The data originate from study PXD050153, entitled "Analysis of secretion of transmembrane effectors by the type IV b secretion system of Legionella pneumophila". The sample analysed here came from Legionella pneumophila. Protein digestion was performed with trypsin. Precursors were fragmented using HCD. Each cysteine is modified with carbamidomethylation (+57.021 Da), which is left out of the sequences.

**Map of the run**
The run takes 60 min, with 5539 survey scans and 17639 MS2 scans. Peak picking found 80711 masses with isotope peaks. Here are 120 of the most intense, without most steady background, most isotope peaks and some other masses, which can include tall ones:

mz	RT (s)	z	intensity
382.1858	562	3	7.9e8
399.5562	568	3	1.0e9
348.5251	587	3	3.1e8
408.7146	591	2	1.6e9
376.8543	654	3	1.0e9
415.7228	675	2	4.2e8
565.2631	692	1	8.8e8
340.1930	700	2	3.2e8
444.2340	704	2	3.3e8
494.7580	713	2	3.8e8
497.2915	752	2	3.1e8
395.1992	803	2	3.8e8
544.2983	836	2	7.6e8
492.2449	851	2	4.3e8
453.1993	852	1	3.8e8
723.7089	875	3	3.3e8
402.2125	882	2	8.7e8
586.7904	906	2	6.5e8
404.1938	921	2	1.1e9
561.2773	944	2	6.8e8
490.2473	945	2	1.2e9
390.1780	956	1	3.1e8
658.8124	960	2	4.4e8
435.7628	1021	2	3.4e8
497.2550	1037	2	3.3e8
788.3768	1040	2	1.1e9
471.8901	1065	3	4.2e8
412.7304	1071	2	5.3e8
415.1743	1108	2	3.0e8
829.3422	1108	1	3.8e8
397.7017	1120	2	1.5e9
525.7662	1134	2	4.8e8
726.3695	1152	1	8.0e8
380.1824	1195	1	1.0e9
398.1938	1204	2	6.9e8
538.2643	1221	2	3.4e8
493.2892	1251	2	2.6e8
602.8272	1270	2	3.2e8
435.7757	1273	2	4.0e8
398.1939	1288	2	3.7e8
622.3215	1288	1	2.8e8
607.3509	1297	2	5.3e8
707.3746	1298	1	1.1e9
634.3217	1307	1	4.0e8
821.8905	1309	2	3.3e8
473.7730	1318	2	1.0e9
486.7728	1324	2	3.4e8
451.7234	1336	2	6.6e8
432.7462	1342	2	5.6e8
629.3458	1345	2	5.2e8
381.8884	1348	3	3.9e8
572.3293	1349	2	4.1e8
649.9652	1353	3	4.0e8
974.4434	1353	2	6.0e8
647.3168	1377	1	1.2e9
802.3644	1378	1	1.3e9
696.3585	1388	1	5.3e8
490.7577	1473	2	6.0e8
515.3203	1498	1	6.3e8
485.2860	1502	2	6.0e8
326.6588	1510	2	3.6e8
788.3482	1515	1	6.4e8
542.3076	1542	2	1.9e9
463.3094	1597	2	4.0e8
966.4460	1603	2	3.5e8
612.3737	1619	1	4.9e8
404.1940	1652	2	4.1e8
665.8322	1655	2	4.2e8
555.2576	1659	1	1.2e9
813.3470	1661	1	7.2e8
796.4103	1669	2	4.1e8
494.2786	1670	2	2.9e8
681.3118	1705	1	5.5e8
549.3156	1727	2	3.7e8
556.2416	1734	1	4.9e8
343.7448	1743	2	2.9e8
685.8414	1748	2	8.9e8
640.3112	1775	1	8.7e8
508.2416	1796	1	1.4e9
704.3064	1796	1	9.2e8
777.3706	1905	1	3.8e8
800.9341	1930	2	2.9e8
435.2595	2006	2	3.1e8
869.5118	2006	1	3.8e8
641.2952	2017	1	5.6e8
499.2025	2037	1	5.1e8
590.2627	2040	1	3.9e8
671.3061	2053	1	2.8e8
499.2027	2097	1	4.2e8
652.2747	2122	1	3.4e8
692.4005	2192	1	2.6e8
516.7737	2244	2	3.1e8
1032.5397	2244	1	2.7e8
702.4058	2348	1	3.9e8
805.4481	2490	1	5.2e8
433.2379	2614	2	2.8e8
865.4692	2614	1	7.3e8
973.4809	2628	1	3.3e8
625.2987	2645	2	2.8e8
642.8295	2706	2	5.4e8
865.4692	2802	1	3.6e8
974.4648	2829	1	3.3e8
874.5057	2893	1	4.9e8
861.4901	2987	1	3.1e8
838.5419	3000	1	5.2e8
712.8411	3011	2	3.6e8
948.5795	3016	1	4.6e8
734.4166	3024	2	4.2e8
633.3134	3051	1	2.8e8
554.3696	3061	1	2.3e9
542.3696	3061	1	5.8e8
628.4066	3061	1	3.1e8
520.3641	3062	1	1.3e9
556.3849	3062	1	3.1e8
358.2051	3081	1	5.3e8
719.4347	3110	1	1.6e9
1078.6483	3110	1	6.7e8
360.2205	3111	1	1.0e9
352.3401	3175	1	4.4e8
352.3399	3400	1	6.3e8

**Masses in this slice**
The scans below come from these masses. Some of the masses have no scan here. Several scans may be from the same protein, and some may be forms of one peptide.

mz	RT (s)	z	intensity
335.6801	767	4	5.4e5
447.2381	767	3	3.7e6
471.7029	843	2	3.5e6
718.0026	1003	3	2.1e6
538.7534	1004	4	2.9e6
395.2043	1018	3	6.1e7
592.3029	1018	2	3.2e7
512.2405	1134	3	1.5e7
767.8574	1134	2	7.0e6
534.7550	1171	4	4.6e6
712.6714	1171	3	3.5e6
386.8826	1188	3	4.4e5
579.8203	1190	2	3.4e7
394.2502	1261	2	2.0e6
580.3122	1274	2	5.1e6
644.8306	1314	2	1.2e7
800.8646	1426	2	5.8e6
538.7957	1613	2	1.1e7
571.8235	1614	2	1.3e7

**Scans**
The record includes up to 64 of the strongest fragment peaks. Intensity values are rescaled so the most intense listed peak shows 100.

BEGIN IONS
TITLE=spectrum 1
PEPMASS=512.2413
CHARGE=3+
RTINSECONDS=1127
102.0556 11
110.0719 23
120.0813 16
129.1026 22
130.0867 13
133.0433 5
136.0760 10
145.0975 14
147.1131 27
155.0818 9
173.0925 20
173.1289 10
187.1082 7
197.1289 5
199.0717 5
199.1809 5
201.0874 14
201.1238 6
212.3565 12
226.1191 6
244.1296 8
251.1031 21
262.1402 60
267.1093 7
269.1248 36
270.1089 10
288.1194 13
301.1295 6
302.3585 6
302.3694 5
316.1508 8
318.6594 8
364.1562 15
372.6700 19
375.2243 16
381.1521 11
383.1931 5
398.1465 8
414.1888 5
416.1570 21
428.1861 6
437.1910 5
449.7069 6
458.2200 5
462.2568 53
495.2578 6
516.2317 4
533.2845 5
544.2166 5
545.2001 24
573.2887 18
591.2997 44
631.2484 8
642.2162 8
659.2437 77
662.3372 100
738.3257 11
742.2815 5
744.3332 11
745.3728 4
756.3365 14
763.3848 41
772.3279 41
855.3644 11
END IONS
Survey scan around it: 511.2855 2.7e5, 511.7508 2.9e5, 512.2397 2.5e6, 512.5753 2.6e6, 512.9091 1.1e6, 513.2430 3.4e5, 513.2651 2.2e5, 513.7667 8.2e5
Marked peaks: 147.1131 -> y1; 262.1402 -> y2; 375.2243 -> y3; 462.2568 -> y4; 591.2997 -> y5; 662.3372 -> y6; 763.3848 -> y7; 416.1570 -> b3; 545.2001 -> b4; 659.2437 -> b5; 772.3279 -> b6; 437.1910 -> b7^2; 129.1026 -> y1-H2O; 130.0867 -> y1-NH3; 244.1296 -> y2-H2O; 573.2887 -> y5-H2O; 745.3728 -> y7-H2O; 398.1465 -> b3-H2O; 642.2162 -> b5-NH3; 855.3644 -> b7-H2O; 428.1861 -> b7-H2O^2; 251.1031 -> a2; 631.2484 -> a5; 744.3332 -> a6; 145.0975 -> TA-CO internal; 155.0818 -> TA-H2O internal; 173.0925 -> TA internal; 173.1289 -> SI-CO internal; 201.0874 -> AE internal; 201.1238 -> SI internal; 267.1093 -> HE internal; 270.1089 -> AES-H2O internal; 288.1194 -> AES internal; 301.1295 -> YH internal; 316.1508 -> SID internal; 381.1521 -> HEN internal; 544.2166 -> YHEN internal; 102.0556 -> immonium E; 110.0719 -> immonium H; 136.0760 -> immonium Y
Call: DYHENLTAESIDK
Estimated confidence: 0.99

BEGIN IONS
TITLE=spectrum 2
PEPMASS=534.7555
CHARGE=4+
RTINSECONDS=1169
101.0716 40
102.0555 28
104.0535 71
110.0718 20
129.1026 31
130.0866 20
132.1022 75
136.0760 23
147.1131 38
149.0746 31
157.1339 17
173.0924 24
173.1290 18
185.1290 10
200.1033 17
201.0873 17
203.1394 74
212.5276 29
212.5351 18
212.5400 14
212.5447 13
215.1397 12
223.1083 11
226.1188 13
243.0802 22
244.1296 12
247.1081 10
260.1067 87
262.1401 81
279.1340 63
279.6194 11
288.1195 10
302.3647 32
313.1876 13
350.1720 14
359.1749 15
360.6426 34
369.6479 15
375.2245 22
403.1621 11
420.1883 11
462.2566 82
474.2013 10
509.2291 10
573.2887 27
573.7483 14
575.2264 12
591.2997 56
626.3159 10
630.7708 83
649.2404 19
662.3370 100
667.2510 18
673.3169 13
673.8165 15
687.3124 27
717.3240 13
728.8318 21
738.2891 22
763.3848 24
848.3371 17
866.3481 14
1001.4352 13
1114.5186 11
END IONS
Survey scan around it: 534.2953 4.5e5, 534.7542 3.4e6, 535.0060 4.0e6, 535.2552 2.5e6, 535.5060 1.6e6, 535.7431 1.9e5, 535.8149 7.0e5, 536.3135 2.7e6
Against scan 1, this peptide measures about 601.29 Da heavier. Recurring here: that scan's y1, y2, y3, y4, y5, y6 and y7.
Marked peaks: 147.1131 -> y1; 262.1401 -> y2; 375.2245 -> y3; 462.2566 -> y4; 591.2997 -> y5; 662.3370 -> y6; 763.3848 -> y7; 260.1067 -> b2; 359.1749 -> b3; 474.2013 -> b4; 717.3240 -> b6; 509.2291 -> b8^2; 573.7483 -> b9^2; 630.7708 -> b10^2; 687.3124 -> b11^2; 129.1026 -> y1-H2O; 130.0866 -> y1-NH3; 244.1296 -> y2-H2O; 573.2887 -> y5-H2O; 243.0802 -> b2-NH3; 728.8318 -> b12-H2O^2; 173.0924 -> TA internal; 201.0873 -> AE internal; 215.1397 -> LT internal; 288.1195 -> AES internal; 101.0716 -> immonium Q; 102.0555 -> immonium E; 104.0535 -> immonium M; 110.0718 -> immonium H; 136.0760 -> immonium Y
Call: MQVDKDYHENLTAESIDK
Estimated confidence: 0.99

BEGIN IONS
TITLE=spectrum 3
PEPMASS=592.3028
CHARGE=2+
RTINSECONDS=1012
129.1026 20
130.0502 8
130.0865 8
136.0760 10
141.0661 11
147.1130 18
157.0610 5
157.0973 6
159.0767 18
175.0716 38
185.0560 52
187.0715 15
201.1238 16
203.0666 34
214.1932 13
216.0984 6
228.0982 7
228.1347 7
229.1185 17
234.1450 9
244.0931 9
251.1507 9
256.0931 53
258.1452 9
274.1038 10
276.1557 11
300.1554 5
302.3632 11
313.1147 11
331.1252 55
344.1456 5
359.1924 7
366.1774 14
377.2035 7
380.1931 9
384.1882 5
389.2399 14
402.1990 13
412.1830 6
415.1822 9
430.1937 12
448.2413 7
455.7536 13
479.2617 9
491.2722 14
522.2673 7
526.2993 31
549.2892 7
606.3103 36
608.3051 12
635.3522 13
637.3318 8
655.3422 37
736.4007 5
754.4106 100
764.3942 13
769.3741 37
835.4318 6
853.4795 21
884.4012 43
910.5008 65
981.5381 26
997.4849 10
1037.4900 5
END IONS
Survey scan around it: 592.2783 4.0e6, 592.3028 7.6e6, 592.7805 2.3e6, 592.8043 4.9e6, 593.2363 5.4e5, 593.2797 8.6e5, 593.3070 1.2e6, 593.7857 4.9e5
Marked peaks: 147.1130 -> y1; 276.1557 -> y2; 389.2399 -> y3; 526.2993 -> y4; 655.3422 -> y5; 754.4106 -> y6; 853.4795 -> y7; 910.5008 -> y8; 455.7536 -> y8^2; 981.5381 -> y9; 491.2722 -> y9^2; 203.0666 -> b2; 274.1038 -> b3; 331.1252 -> b4; 430.1937 -> b5; 1037.4900 -> b10; 129.1026 -> y1-H2O; 130.0865 -> y1-NH3; 258.1452 -> y2-H2O; 637.3318 -> y5-H2O; 736.4007 -> y6-H2O; 185.0560 -> b2-H2O; 256.0931 -> b3-H2O; 313.1147 -> b4-H2O; 412.1830 -> b5-H2O; 175.0716 -> a2; 402.1990 -> a5; 141.0661 -> SA-H2O internal; 157.0973 -> GV internal; 159.0767 -> SA internal; 201.1238 -> VE-CO internal; 216.0984 -> SAG internal; 228.1347 -> AGV internal; 229.1185 -> VE internal; 251.1507 -> HL internal; 366.1774 -> VEH internal; 380.1931 -> EHL internal; 479.2617 -> VEHL internal
Call: DSAGVVEHLEK
Estimated confidence: 0.99

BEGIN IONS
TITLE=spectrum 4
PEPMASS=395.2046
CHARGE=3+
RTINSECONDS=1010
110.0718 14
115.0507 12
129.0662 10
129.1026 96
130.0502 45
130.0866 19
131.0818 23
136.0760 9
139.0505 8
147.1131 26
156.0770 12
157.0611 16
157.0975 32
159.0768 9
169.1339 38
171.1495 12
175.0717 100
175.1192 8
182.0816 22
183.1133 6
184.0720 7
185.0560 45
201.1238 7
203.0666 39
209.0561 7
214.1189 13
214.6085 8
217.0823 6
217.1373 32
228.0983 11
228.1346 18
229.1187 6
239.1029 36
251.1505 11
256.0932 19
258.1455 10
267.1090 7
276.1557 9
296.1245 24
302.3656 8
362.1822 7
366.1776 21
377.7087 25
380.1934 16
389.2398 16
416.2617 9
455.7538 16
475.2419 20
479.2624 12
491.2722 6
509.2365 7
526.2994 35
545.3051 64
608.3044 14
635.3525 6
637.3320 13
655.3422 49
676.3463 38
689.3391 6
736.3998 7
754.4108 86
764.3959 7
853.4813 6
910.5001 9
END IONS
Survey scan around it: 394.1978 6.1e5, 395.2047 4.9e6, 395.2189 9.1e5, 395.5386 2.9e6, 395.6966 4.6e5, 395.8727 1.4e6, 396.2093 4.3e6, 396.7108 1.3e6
Same neutral mass as scan 3, at another charge and at about the same time. The peaks in common include that scan's y3, y4, y5, y6, y7, y8, y8^2 and y9^2.
Marked peaks: 147.1131 -> y1; 276.1557 -> y2; 389.2398 -> y3; 526.2994 -> y4; 655.3422 -> y5; 754.4108 -> y6; 377.7087 -> y6^2; 853.4813 -> y7; 910.5001 -> y8; 455.7538 -> y8^2; 491.2722 -> y9^2; 203.0666 -> b2; 129.1026 -> y1-H2O; 130.0866 -> y1-NH3; 258.1455 -> y2-H2O; 637.3320 -> y5-H2O; 736.3998 -> y6-H2O; 185.0560 -> b2-H2O; 256.0932 -> b3-H2O; 175.0717 -> a2; 129.0662 -> AG internal; 131.0818 -> SA-CO internal; 157.0975 -> GV internal; 159.0768 -> SA internal; 201.1238 -> VE-CO internal; 228.1346 -> AGV internal; 229.1187 -> VE internal; 251.1505 -> HL internal; 267.1090 -> EH internal; 362.1822 -> EHL-H2O internal; 366.1776 -> VEH internal; 380.1934 -> EHL internal; 479.2624 -> VEHL internal; 509.2365 -> EHLE internal; 110.0718 -> immonium H
Call: DSAGVVEHLEK
Estimated confidence: 0.99

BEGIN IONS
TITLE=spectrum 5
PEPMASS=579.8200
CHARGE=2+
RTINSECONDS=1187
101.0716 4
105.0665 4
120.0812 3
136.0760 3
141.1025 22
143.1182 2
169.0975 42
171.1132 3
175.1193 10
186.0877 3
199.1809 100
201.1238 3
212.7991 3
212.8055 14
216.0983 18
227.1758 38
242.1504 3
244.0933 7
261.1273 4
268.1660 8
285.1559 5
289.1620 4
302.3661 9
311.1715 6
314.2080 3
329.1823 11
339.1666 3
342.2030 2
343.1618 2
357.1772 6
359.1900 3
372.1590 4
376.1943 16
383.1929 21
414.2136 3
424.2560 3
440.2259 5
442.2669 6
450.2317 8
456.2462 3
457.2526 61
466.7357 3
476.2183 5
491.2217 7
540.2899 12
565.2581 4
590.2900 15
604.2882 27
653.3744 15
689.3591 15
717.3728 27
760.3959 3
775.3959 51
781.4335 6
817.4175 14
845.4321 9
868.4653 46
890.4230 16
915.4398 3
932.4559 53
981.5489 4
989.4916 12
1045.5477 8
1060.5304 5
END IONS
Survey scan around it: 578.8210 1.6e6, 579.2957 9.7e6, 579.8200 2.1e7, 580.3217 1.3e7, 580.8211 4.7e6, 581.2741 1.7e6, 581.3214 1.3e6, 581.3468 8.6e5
Marked peaks: 175.1193 -> y1; 289.1620 -> y2; 457.2526 -> y4; 604.2882 -> y5; 717.3728 -> y6; 359.1900 -> y6^2; 845.4321 -> y7; 932.4559 -> y8; 466.7357 -> y8^2; 1045.5477 -> y9; 227.1758 -> b2; 314.2080 -> b3; 442.2669 -> b4; 440.2259 -> y4-NH3; 540.2899 -> y5-CH4SO; 653.3744 -> y6-CH4SO; 868.4653 -> y8-CH4SO; 915.4398 -> y8-NH3; 981.5489 -> y9-CH4SO; 424.2560 -> b4-H2O; 781.4335 -> b7-H2O; 199.1809 -> a2; 141.1025 -> PA-CO internal; 169.0975 -> PA internal; 186.0877 -> AN internal; 201.1238 -> LS internal; 216.0983 -> SQ internal; 242.1504 -> QL internal; 261.1273 -> LM(+15.99) internal; 311.1715 -> LSQ-H2O internal; 329.1823 -> LSQ internal; 476.2183 -> SQLM(+15.99) internal; 101.0716 -> immonium Q
Call: ILSQLM(+15.99)PANR
Estimated confidence: 0.99

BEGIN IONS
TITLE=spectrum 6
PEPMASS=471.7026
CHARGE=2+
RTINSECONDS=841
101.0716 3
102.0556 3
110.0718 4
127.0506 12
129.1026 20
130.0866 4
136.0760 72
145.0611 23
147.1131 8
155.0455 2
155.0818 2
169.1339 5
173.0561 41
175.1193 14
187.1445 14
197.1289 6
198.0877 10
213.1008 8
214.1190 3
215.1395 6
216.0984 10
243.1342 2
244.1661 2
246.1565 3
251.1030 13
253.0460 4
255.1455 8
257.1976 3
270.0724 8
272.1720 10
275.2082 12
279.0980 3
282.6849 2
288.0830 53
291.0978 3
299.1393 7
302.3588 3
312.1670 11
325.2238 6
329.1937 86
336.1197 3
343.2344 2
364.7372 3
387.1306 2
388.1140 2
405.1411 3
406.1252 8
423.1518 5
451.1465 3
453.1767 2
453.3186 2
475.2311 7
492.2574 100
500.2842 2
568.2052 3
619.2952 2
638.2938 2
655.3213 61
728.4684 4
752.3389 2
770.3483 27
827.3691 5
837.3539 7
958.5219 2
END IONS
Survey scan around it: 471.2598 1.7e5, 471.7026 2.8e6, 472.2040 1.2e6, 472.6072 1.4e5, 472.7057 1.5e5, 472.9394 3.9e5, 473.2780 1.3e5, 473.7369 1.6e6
Marked peaks: 175.1193 -> y1; 272.1720 -> y2; 329.1937 -> y3; 492.2574 -> y4; 655.3213 -> y5; 770.3483 -> y6; 827.3691 -> y7; 173.0561 -> b2; 288.0830 -> b3; 451.1465 -> b4; 255.1455 -> y2-NH3; 312.1670 -> y3-NH3; 475.2311 -> y4-NH3; 638.2938 -> y5-NH3; 752.3389 -> y6-H2O; 155.0455 -> b2-H2O; 270.0724 -> b3-H2O; 145.0611 -> a2; 423.1518 -> a4; 155.0818 -> GP internal; 251.1030 -> DY-CO internal; 279.0980 -> DY internal; 336.1197 -> GDY internal; 136.0760 -> immonium Y
Call: DGDYYGPR
Estimated confidence: 0.99

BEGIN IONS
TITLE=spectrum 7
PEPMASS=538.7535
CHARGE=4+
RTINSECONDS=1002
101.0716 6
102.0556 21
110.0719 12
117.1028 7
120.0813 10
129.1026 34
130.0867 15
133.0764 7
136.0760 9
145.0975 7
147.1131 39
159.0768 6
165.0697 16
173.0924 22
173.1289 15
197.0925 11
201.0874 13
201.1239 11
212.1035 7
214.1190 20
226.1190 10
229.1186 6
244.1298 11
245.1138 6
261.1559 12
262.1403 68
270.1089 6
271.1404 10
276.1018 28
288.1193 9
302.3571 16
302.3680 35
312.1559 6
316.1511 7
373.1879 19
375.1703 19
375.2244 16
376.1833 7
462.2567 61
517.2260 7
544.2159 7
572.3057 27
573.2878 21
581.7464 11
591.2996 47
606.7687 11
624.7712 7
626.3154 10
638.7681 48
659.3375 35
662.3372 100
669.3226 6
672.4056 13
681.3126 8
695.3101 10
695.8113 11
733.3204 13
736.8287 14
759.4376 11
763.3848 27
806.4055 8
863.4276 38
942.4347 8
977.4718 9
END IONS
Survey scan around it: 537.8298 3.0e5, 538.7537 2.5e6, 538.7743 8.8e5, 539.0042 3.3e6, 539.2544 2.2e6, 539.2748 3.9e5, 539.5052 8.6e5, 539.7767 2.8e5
Against scan 2, the neutral mass is about 15.99 Da heavier. Recurring here: scan 2's y1, y2, y3, y4, y5, y6 and y7. Moved by the same mass, divided by the ion's charge: scan 2's b2 to 276.1018, b3 to 375.1703, b6 to 733.3204, b8^2 to 517.2260, b9^2 to 581.7464.
Marked peaks: 147.1131 -> y1; 262.1403 -> y2; 375.2244 -> y3; 462.2567 -> y4; 591.2996 -> y5; 662.3372 -> y6; 763.3848 -> y7; 276.1018 -> b2; 375.1703 -> b3; 733.3204 -> b6; 517.2260 -> b8^2; 581.7464 -> b9^2; 638.7681 -> b10^2; 695.3101 -> b11^2; 129.1026 -> y1-H2O; 130.0867 -> y1-NH3; 244.1298 -> y2-H2O; 245.1138 -> y2-NH3; 573.2878 -> y5-H2O; 373.1879 -> y7-H2O^2; 212.1035 -> b2-CH4SO; 669.3226 -> b6-CH4SO; 736.8287 -> b12-H2O^2; 145.0975 -> TA-CO internal; 173.0924 -> TA internal; 173.1289 -> SI-CO internal; 201.0874 -> AE internal; 201.1239 -> SI internal; 229.1186 -> ID internal; 270.1089 -> AES-H2O internal; 288.1193 -> AES internal; 316.1511 -> SID internal; 544.2159 -> YHEN internal; 101.0716 -> immonium Q; 102.0556 -> immonium E; 110.0719 -> immonium H; 136.0760 -> immonium Y; 695.8113 -> b11^2 isotope
Call: M(+15.99)QVDKDYHENLTAESIDK
Estimated confidence: 0.99

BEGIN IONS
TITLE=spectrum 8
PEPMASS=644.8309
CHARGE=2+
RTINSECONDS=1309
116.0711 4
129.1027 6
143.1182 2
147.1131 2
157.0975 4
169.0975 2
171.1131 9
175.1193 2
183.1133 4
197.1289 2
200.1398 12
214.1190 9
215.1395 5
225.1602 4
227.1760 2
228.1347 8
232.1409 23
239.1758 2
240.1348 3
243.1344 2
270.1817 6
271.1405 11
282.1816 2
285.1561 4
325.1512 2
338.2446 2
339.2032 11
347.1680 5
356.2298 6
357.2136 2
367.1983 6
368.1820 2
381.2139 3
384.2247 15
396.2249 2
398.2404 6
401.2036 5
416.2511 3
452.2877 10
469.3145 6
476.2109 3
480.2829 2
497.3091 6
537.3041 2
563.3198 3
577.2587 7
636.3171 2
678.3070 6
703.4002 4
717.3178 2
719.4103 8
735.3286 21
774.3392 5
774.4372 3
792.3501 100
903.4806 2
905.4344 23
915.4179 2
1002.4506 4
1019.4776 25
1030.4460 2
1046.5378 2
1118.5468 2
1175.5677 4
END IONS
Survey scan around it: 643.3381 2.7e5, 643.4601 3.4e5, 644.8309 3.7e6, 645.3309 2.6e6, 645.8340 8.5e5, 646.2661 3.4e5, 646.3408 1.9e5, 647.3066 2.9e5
Marked peaks: 175.1193 -> y1; 232.1409 -> y2; 347.1680 -> y3; 476.2109 -> y4; 577.2587 -> y5; 678.3070 -> y6; 735.3286 -> y7; 792.3501 -> y8; 905.4344 -> y9; 1019.4776 -> y10; 1118.5468 -> y11; 1175.5677 -> y12; 171.1131 -> b2; 270.1817 -> b3; 384.2247 -> b4; 497.3091 -> b5; 717.3178 -> y7-H2O; 774.3392 -> y8-H2O; 1002.4506 -> y10-NH3; 367.1983 -> b4-NH3; 480.2829 -> b5-NH3; 537.3041 -> b6-NH3; 143.1182 -> a2; 356.2298 -> a4; 469.3145 -> a5; 636.3171 -> p-NH3^2; 129.1027 -> GV-CO internal; 157.0975 -> GV internal; 200.1398 -> NL-CO internal; 214.1190 -> VN internal; 228.1347 -> NL internal; 271.1405 -> GVN internal; 285.1561 -> NLG internal
Call: LGVNLGGTTEDGR
Estimated confidence: 0.99

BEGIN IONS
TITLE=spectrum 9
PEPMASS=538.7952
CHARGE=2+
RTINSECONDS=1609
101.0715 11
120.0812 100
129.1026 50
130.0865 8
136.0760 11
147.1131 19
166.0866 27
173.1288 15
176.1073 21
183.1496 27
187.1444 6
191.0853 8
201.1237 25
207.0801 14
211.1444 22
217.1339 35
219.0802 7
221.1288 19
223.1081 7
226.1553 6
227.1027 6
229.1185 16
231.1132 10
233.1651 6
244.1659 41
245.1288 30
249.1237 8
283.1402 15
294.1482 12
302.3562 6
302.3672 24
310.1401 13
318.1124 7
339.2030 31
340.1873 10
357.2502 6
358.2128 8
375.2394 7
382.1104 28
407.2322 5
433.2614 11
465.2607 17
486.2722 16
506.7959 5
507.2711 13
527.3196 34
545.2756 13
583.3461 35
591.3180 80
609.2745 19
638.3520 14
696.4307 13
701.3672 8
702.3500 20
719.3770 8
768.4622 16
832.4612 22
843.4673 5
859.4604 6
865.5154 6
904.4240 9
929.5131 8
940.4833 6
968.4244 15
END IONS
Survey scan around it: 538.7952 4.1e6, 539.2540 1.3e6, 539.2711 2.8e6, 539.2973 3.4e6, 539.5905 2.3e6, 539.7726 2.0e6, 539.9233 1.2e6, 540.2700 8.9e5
Marked peaks: 147.1131 -> y1; 294.1482 -> y2; 407.2322 -> y3; 591.3180 -> y5; 719.3770 -> y6; 832.4612 -> y7; 929.5131 -> y8; 465.2607 -> y8^2; 245.1288 -> b2; 358.2128 -> b3; 486.2722 -> b4; 129.1026 -> y1-H2O; 130.0865 -> y1-NH3; 527.3196 -> y5-CH4SO; 701.3672 -> y6-H2O; 702.3500 -> y6-NH3; 768.4622 -> y7-CH4SO; 865.5154 -> y8-CH4SO; 433.2614 -> y8-CH4SO^2; 217.1339 -> a2; 506.7959 -> p-CH4SO^2; 339.2030 -> PLQ internal; 101.0715 -> immonium Q; 120.0812 -> immonium F
Call: FPLQPSLM(+15.99)K
Estimated confidence: 0.99

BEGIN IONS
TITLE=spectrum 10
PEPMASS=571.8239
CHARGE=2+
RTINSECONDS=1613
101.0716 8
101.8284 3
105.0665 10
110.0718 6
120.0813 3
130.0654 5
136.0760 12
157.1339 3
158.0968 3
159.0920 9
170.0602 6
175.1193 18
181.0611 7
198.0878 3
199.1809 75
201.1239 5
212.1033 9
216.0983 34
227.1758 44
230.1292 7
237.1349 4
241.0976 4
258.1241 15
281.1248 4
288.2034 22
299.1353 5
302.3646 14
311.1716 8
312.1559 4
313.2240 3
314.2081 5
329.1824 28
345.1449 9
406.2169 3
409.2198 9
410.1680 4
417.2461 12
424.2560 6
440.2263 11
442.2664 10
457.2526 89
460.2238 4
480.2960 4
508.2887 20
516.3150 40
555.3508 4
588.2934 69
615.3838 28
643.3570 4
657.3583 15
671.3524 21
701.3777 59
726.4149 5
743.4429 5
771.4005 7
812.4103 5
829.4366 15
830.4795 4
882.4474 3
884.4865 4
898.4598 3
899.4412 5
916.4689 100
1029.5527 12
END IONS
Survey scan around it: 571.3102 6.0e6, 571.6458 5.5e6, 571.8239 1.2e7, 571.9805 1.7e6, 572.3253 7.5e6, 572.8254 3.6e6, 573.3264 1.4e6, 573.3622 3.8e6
Relative to scan 5, the neutral mass is about 15.99 Da lighter. Recurring here: scan 5's b2, b3, b4, y1 and y4. Moved by the same mass: scan 5's y5 to 588.2934, y6 to 701.3777, y7 to 829.4366, y8 to 916.4689, y9 to 1029.5527.
Marked peaks: 175.1193 -> y1; 457.2526 -> y4; 588.2934 -> y5; 701.3777 -> y6; 829.4366 -> y7; 916.4689 -> y8; 1029.5527 -> y9; 227.1758 -> b2; 314.2081 -> b3; 442.2664 -> b4; 555.3508 -> b5; 440.2263 -> y4-NH3; 812.4103 -> y7-NH3; 898.4598 -> y8-H2O; 899.4412 -> y8-NH3; 424.2560 -> b4-H2O; 199.1809 -> a2; 198.0878 -> SQ-H2O internal; 201.1239 -> LS internal; 216.0983 -> SQ internal; 311.1716 -> LSQ-H2O internal; 329.1824 -> LSQ internal; 460.2238 -> SQLM internal; 101.0716 -> immonium Q
Call: ILSQLMPANR
Estimated confidence: 0.99
Another precursor seems to contribute: ASIHVYPNSQVVELR, 3+, precursor 571.31. Ions: 288.2034 -> y2; 409.2198 -> b4; 417.2461 -> y3; 508.2887 -> b5; 516.3150 -> y4; 615.3838 -> y5; 671.3524 -> b6; 743.4429 -> y6; 830.4795 -> y7; 882.4474 -> b8

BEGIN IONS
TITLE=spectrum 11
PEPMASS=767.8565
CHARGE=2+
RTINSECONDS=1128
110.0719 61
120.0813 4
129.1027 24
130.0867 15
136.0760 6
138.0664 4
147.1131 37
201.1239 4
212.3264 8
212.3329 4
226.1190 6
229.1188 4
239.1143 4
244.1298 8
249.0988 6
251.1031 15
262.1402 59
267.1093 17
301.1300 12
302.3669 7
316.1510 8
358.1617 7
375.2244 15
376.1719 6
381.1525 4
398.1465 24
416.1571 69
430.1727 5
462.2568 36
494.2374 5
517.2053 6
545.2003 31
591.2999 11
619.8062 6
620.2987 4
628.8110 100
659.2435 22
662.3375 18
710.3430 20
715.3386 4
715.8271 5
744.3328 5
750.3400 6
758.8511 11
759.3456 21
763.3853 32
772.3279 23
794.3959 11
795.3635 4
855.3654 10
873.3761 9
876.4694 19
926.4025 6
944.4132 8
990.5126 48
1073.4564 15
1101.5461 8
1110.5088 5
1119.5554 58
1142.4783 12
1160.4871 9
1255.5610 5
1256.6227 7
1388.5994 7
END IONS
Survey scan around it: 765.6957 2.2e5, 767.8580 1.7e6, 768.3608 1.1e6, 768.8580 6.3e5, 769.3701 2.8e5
Same neutral mass as scan 1, at another charge and at about the same time. Recurring here: that scan's b6, y1, y2, y3, y4, y5, y6 and y7.
Marked peaks: 147.1131 -> y1; 262.1402 -> y2; 375.2244 -> y3; 462.2568 -> y4; 591.2999 -> y5; 662.3375 -> y6; 763.3853 -> y7; 876.4694 -> y8; 990.5126 -> y9; 1119.5554 -> y10; 1256.6227 -> y11; 628.8110 -> y11^2; 710.3430 -> y12^2; 416.1571 -> b3; 545.2003 -> b4; 659.2435 -> b5; 772.3279 -> b6; 873.3761 -> b7; 944.4132 -> b8; 1073.4564 -> b9; 1160.4871 -> b10; 1388.5994 -> b12; 129.1027 -> y1-H2O; 130.0867 -> y1-NH3; 244.1298 -> y2-H2O; 1101.5461 -> y10-H2O; 619.8062 -> y11-H2O^2; 620.2987 -> y11-NH3^2; 398.1465 -> b3-H2O; 855.3654 -> b7-H2O; 926.4025 -> b8-H2O; 1142.4783 -> b10-H2O; 1255.5610 -> b11-H2O; 251.1031 -> a2; 517.2053 -> a4; 744.3328 -> a6; 758.8511 -> p-H2O^2; 759.3456 -> p-NH3^2; 201.1239 -> SI internal; 229.1188 -> ID internal; 239.1143 -> HE-CO internal; 249.0988 -> HE-H2O internal; 267.1093 -> HE internal; 301.1300 -> YH internal; 316.1510 -> SID internal; 381.1525 -> HEN internal; 430.1727 -> YHE internal; 494.2374 -> HENL internal; 110.0719 -> immonium H; 136.0760 -> immonium Y
Call: DYHENLTAESIDK
Estimated confidence: 0.99

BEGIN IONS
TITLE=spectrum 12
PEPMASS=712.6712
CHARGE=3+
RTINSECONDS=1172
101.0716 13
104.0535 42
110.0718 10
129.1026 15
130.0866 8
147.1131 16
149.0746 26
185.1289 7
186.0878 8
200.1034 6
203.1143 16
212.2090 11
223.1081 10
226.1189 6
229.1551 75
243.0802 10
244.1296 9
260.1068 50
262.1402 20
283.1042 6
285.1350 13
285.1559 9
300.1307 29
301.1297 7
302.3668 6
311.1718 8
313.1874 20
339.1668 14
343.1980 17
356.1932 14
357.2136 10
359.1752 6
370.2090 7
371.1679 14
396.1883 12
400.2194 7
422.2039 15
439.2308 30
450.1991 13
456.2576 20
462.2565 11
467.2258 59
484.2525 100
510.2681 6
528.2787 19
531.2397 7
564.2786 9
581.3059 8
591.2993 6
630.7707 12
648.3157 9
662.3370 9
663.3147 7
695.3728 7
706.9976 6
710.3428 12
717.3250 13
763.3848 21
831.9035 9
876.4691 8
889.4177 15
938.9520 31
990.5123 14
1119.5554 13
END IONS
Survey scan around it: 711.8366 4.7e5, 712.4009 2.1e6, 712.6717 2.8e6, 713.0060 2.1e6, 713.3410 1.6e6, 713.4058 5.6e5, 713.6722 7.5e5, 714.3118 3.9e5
Same neutral mass as scan 2, at another charge and at about the same time. Shared peaks include scan 2's b6, b10^2, y1, y2, y4, y5, y6 and y7.
Marked peaks: 147.1131 -> y1; 262.1402 -> y2; 462.2565 -> y4; 591.2993 -> y5; 662.3370 -> y6; 763.3848 -> y7; 876.4691 -> y8; 990.5123 -> y9; 1119.5554 -> y10; 710.3428 -> y12^2; 831.9035 -> y14^2; 889.4177 -> y15^2; 938.9520 -> y16^2; 260.1068 -> b2; 359.1752 -> b3; 717.3250 -> b6; 630.7707 -> b10^2; 129.1026 -> y1-H2O; 130.0866 -> y1-NH3; 244.1296 -> y2-H2O; 357.2136 -> y3-H2O; 243.0802 -> b2-NH3; 706.9976 -> p-NH3^3; 343.1980 -> VDK internal; 400.2194 -> NLTA internal; 101.0716 -> immonium Q; 104.0535 -> immonium M; 110.0718 -> immonium H
Call: MQVDKDYHENLTAESIDK
Estimated confidence: 0.99

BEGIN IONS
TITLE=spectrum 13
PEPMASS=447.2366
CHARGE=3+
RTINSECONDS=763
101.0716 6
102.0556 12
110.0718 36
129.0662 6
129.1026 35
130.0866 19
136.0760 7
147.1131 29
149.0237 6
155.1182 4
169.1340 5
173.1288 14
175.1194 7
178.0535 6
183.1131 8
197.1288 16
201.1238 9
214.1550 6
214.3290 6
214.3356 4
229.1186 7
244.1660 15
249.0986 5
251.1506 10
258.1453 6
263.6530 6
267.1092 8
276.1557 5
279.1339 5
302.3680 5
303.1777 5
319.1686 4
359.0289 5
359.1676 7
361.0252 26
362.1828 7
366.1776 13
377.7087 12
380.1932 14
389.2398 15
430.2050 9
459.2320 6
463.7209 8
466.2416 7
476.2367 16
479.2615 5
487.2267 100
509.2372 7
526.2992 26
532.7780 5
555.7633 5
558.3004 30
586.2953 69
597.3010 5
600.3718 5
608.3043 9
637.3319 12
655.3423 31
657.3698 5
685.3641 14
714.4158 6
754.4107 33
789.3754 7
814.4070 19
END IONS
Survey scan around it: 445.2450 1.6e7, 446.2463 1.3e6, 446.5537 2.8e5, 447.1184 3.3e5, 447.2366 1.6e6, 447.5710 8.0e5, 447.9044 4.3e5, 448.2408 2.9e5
Compared with scan 4, the neutral mass is about 156.10 Da heavier. The peaks in common include scan 4's y1, y2, y3, y4, y5, y6 and y6^2. Shifted by that mass: that scan's b2 to 359.1676 (b3 here).
Marked peaks: 147.1131 -> y1; 276.1557 -> y2; 389.2398 -> y3; 526.2992 -> y4; 263.6530 -> y4^2; 655.3423 -> y5; 754.4107 -> y6; 377.7087 -> y6^2; 359.1676 -> b3; 430.2050 -> b4; 487.2267 -> b5; 586.2953 -> b6; 685.3641 -> b7; 814.4070 -> b8; 476.2367 -> b9^2; 532.7780 -> b10^2; 597.3010 -> b11^2; 129.1026 -> y1-H2O; 130.0866 -> y1-NH3; 258.1453 -> y2-H2O; 637.3319 -> y5-H2O; 319.1686 -> y5-H2O^2; 459.2320 -> a5; 558.3004 -> a6; 657.3698 -> a7; 101.0716 -> AG-CO internal; 129.0662 -> AG internal; 201.1238 -> VE-CO internal; 229.1186 -> VE internal; 249.0986 -> EH-H2O internal; 251.1506 -> HL internal; 267.1092 -> EH internal; 362.1828 -> EHL-H2O internal; 366.1776 -> VEH internal; 380.1932 -> EHL internal; 479.2615 -> VEHL internal; 509.2372 -> EHLE internal; 102.0556 -> immonium E; 110.0718 -> immonium H
Call: RDSAGVVEHLEK
Estimated confidence: 0.99

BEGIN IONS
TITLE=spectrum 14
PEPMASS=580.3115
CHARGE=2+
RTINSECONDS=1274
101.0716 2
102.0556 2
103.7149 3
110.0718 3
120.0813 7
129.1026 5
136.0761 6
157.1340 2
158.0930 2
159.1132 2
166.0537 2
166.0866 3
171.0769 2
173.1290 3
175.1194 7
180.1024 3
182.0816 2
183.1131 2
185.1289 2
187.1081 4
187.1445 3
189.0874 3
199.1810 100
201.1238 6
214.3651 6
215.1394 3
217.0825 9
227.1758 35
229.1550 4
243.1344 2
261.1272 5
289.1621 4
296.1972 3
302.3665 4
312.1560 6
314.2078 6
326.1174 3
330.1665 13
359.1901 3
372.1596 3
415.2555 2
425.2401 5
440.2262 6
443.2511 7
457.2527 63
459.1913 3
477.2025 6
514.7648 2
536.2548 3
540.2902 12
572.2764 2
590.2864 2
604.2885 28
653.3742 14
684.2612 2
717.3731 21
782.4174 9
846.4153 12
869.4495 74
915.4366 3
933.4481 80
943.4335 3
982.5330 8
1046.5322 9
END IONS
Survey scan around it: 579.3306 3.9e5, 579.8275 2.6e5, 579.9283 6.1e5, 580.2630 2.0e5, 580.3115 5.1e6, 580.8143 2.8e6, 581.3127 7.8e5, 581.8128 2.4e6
Relative to scan 5, the neutral mass is about 0.98 Da heavier. Shared peaks include scan 5's b2, b3, y1, y2, y4, y5, y6 and y6^2. Moved by the same mass: scan 5's b4 to 443.2511, y7 to 846.4153, y8 to 933.4481, y9 to 1046.5322.
Marked peaks: 175.1194 -> y1; 289.1621 -> y2; 457.2527 -> y4; 604.2885 -> y5; 717.3731 -> y6; 359.1901 -> y6^2; 846.4153 -> y7; 933.4481 -> y8; 1046.5322 -> y9; 227.1758 -> b2; 314.2078 -> b3; 443.2511 -> b4; 158.0930 -> y1-NH3; 440.2262 -> y4-NH3; 540.2902 -> y5-CH4SO; 653.3742 -> y6-CH4SO; 869.4495 -> y8-CH4SO; 915.4366 -> y8-H2O; 982.5330 -> y9-CH4SO; 514.7648 -> y9-H2O^2; 296.1972 -> b3-H2O; 425.2401 -> b4-H2O; 782.4174 -> b7-H2O; 199.1810 -> a2; 415.2555 -> a4; 173.1290 -> LS-CO internal; 183.1131 -> LS-H2O internal; 189.0874 -> SQ(+0.98)-CO internal; 201.1238 -> LS internal; 215.1394 -> Q(+0.98)L-CO internal; 217.0825 -> SQ(+0.98) internal; 243.1344 -> Q(+0.98)L internal; 261.1272 -> LM(+15.99) internal; 312.1560 -> LSQ(+0.98)-H2O internal; 330.1665 -> LSQ(+0.98) internal; 477.2025 -> SQ(+0.98)LM(+15.99) internal
Call: ILSQ(+0.98)LM(+15.99)PANR
Estimated confidence: 0.99

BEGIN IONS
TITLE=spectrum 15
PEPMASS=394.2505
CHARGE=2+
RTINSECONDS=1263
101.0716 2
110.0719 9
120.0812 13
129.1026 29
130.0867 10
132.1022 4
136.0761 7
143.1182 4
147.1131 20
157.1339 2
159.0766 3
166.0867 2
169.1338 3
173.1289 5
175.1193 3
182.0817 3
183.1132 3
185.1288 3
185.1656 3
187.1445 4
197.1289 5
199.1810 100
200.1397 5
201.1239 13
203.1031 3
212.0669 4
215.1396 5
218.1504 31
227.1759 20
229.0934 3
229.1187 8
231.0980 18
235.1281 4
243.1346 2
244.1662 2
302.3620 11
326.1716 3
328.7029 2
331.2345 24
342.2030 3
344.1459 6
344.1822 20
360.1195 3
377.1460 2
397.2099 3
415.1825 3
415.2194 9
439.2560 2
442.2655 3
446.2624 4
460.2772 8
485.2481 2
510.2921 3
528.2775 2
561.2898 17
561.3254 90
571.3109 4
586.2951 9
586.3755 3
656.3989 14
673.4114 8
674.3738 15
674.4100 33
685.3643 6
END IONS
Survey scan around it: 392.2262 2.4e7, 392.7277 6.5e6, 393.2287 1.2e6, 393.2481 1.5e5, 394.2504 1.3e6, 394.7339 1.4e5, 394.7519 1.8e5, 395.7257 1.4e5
Marked peaks: 147.1131 -> y1; 218.1504 -> y2; 331.2345 -> y3; 460.2772 -> y4; 215.1396 -> b2; 129.1026 -> y1-H2O; 130.0867 -> y1-NH3; 200.1397 -> y2-H2O; 201.1239 -> y2-NH3; 442.2655 -> y4-H2O; 197.1289 -> b2-H2O; 439.2560 -> b4-H2O; 187.1445 -> a2
Call: TIIEIAK
Estimated confidence: 0.98

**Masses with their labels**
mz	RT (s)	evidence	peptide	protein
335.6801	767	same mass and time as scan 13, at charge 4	RDSAGVVEHLEK	NADH-quinone oxidoreductase subunit E (Q5ZRU2)
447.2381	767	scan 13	RDSAGVVEHLEK	NADH-quinone oxidoreductase subunit E (Q5ZRU2)
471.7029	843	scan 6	DGDYYGPR	copA2
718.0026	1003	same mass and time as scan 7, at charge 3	M(+15.99)QVDKDYHENLTAESIDK	NADH-quinone oxidoreductase subunit E (Q5ZRU2)
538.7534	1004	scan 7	M(+15.99)QVDKDYHENLTAESIDK	NADH-quinone oxidoreductase subunit E (Q5ZRU2)
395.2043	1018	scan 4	DSAGVVEHLEK	NADH-quinone oxidoreductase subunit E (Q5ZRU2)
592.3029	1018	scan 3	DSAGVVEHLEK	NADH-quinone oxidoreductase subunit E (Q5ZRU2)
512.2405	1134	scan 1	DYHENLTAESIDK	NADH-quinone oxidoreductase subunit E (Q5ZRU2)
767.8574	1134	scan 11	DYHENLTAESIDK	NADH-quinone oxidoreductase subunit E (Q5ZRU2)
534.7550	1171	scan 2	MQVDKDYHENLTAESIDK	NADH-quinone oxidoreductase subunit E (Q5ZRU2)
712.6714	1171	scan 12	MQVDKDYHENLTAESIDK	NADH-quinone oxidoreductase subunit E (Q5ZRU2)
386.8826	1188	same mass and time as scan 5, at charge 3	ILSQLM(+15.99)PANR	NADH-quinone oxidoreductase subunit E (Q5ZRU2)
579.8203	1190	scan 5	ILSQLM(+15.99)PANR	NADH-quinone oxidoreductase subunit E (Q5ZRU2)
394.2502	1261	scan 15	TIIEIAK	a variant or close relative of copA2
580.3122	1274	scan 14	ILSQ(+0.98)LM(+15.99)PANR	NADH-quinone oxidoreductase subunit E (Q5ZRU2)
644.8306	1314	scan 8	LGVNLGGTTEDGR	NADH-quinone oxidoreductase subunit E (Q5ZRU2)
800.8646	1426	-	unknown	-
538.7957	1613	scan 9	FPLQPSLM(+15.99)K	copA2
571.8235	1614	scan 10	ILSQLMPANR	NADH-quinone oxidoreductase subunit E (Q5ZRU2)

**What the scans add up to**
- Scans 1, 2, 3, 4, 5, 7, 8, 10, 11, 12, 13 and 14: 6 peptides of NADH-quinone oxidoreductase subunit E (lpg2785, Q5ZRU2). These scans cover residues 8-17, 101-112, 114-126 and 144-161 of its 167 residues.
- Scans 6, 9 and 15: 3 peptides of Putative copper efflux ATPase (copA2, Q8RNQ3) or of its close relatives.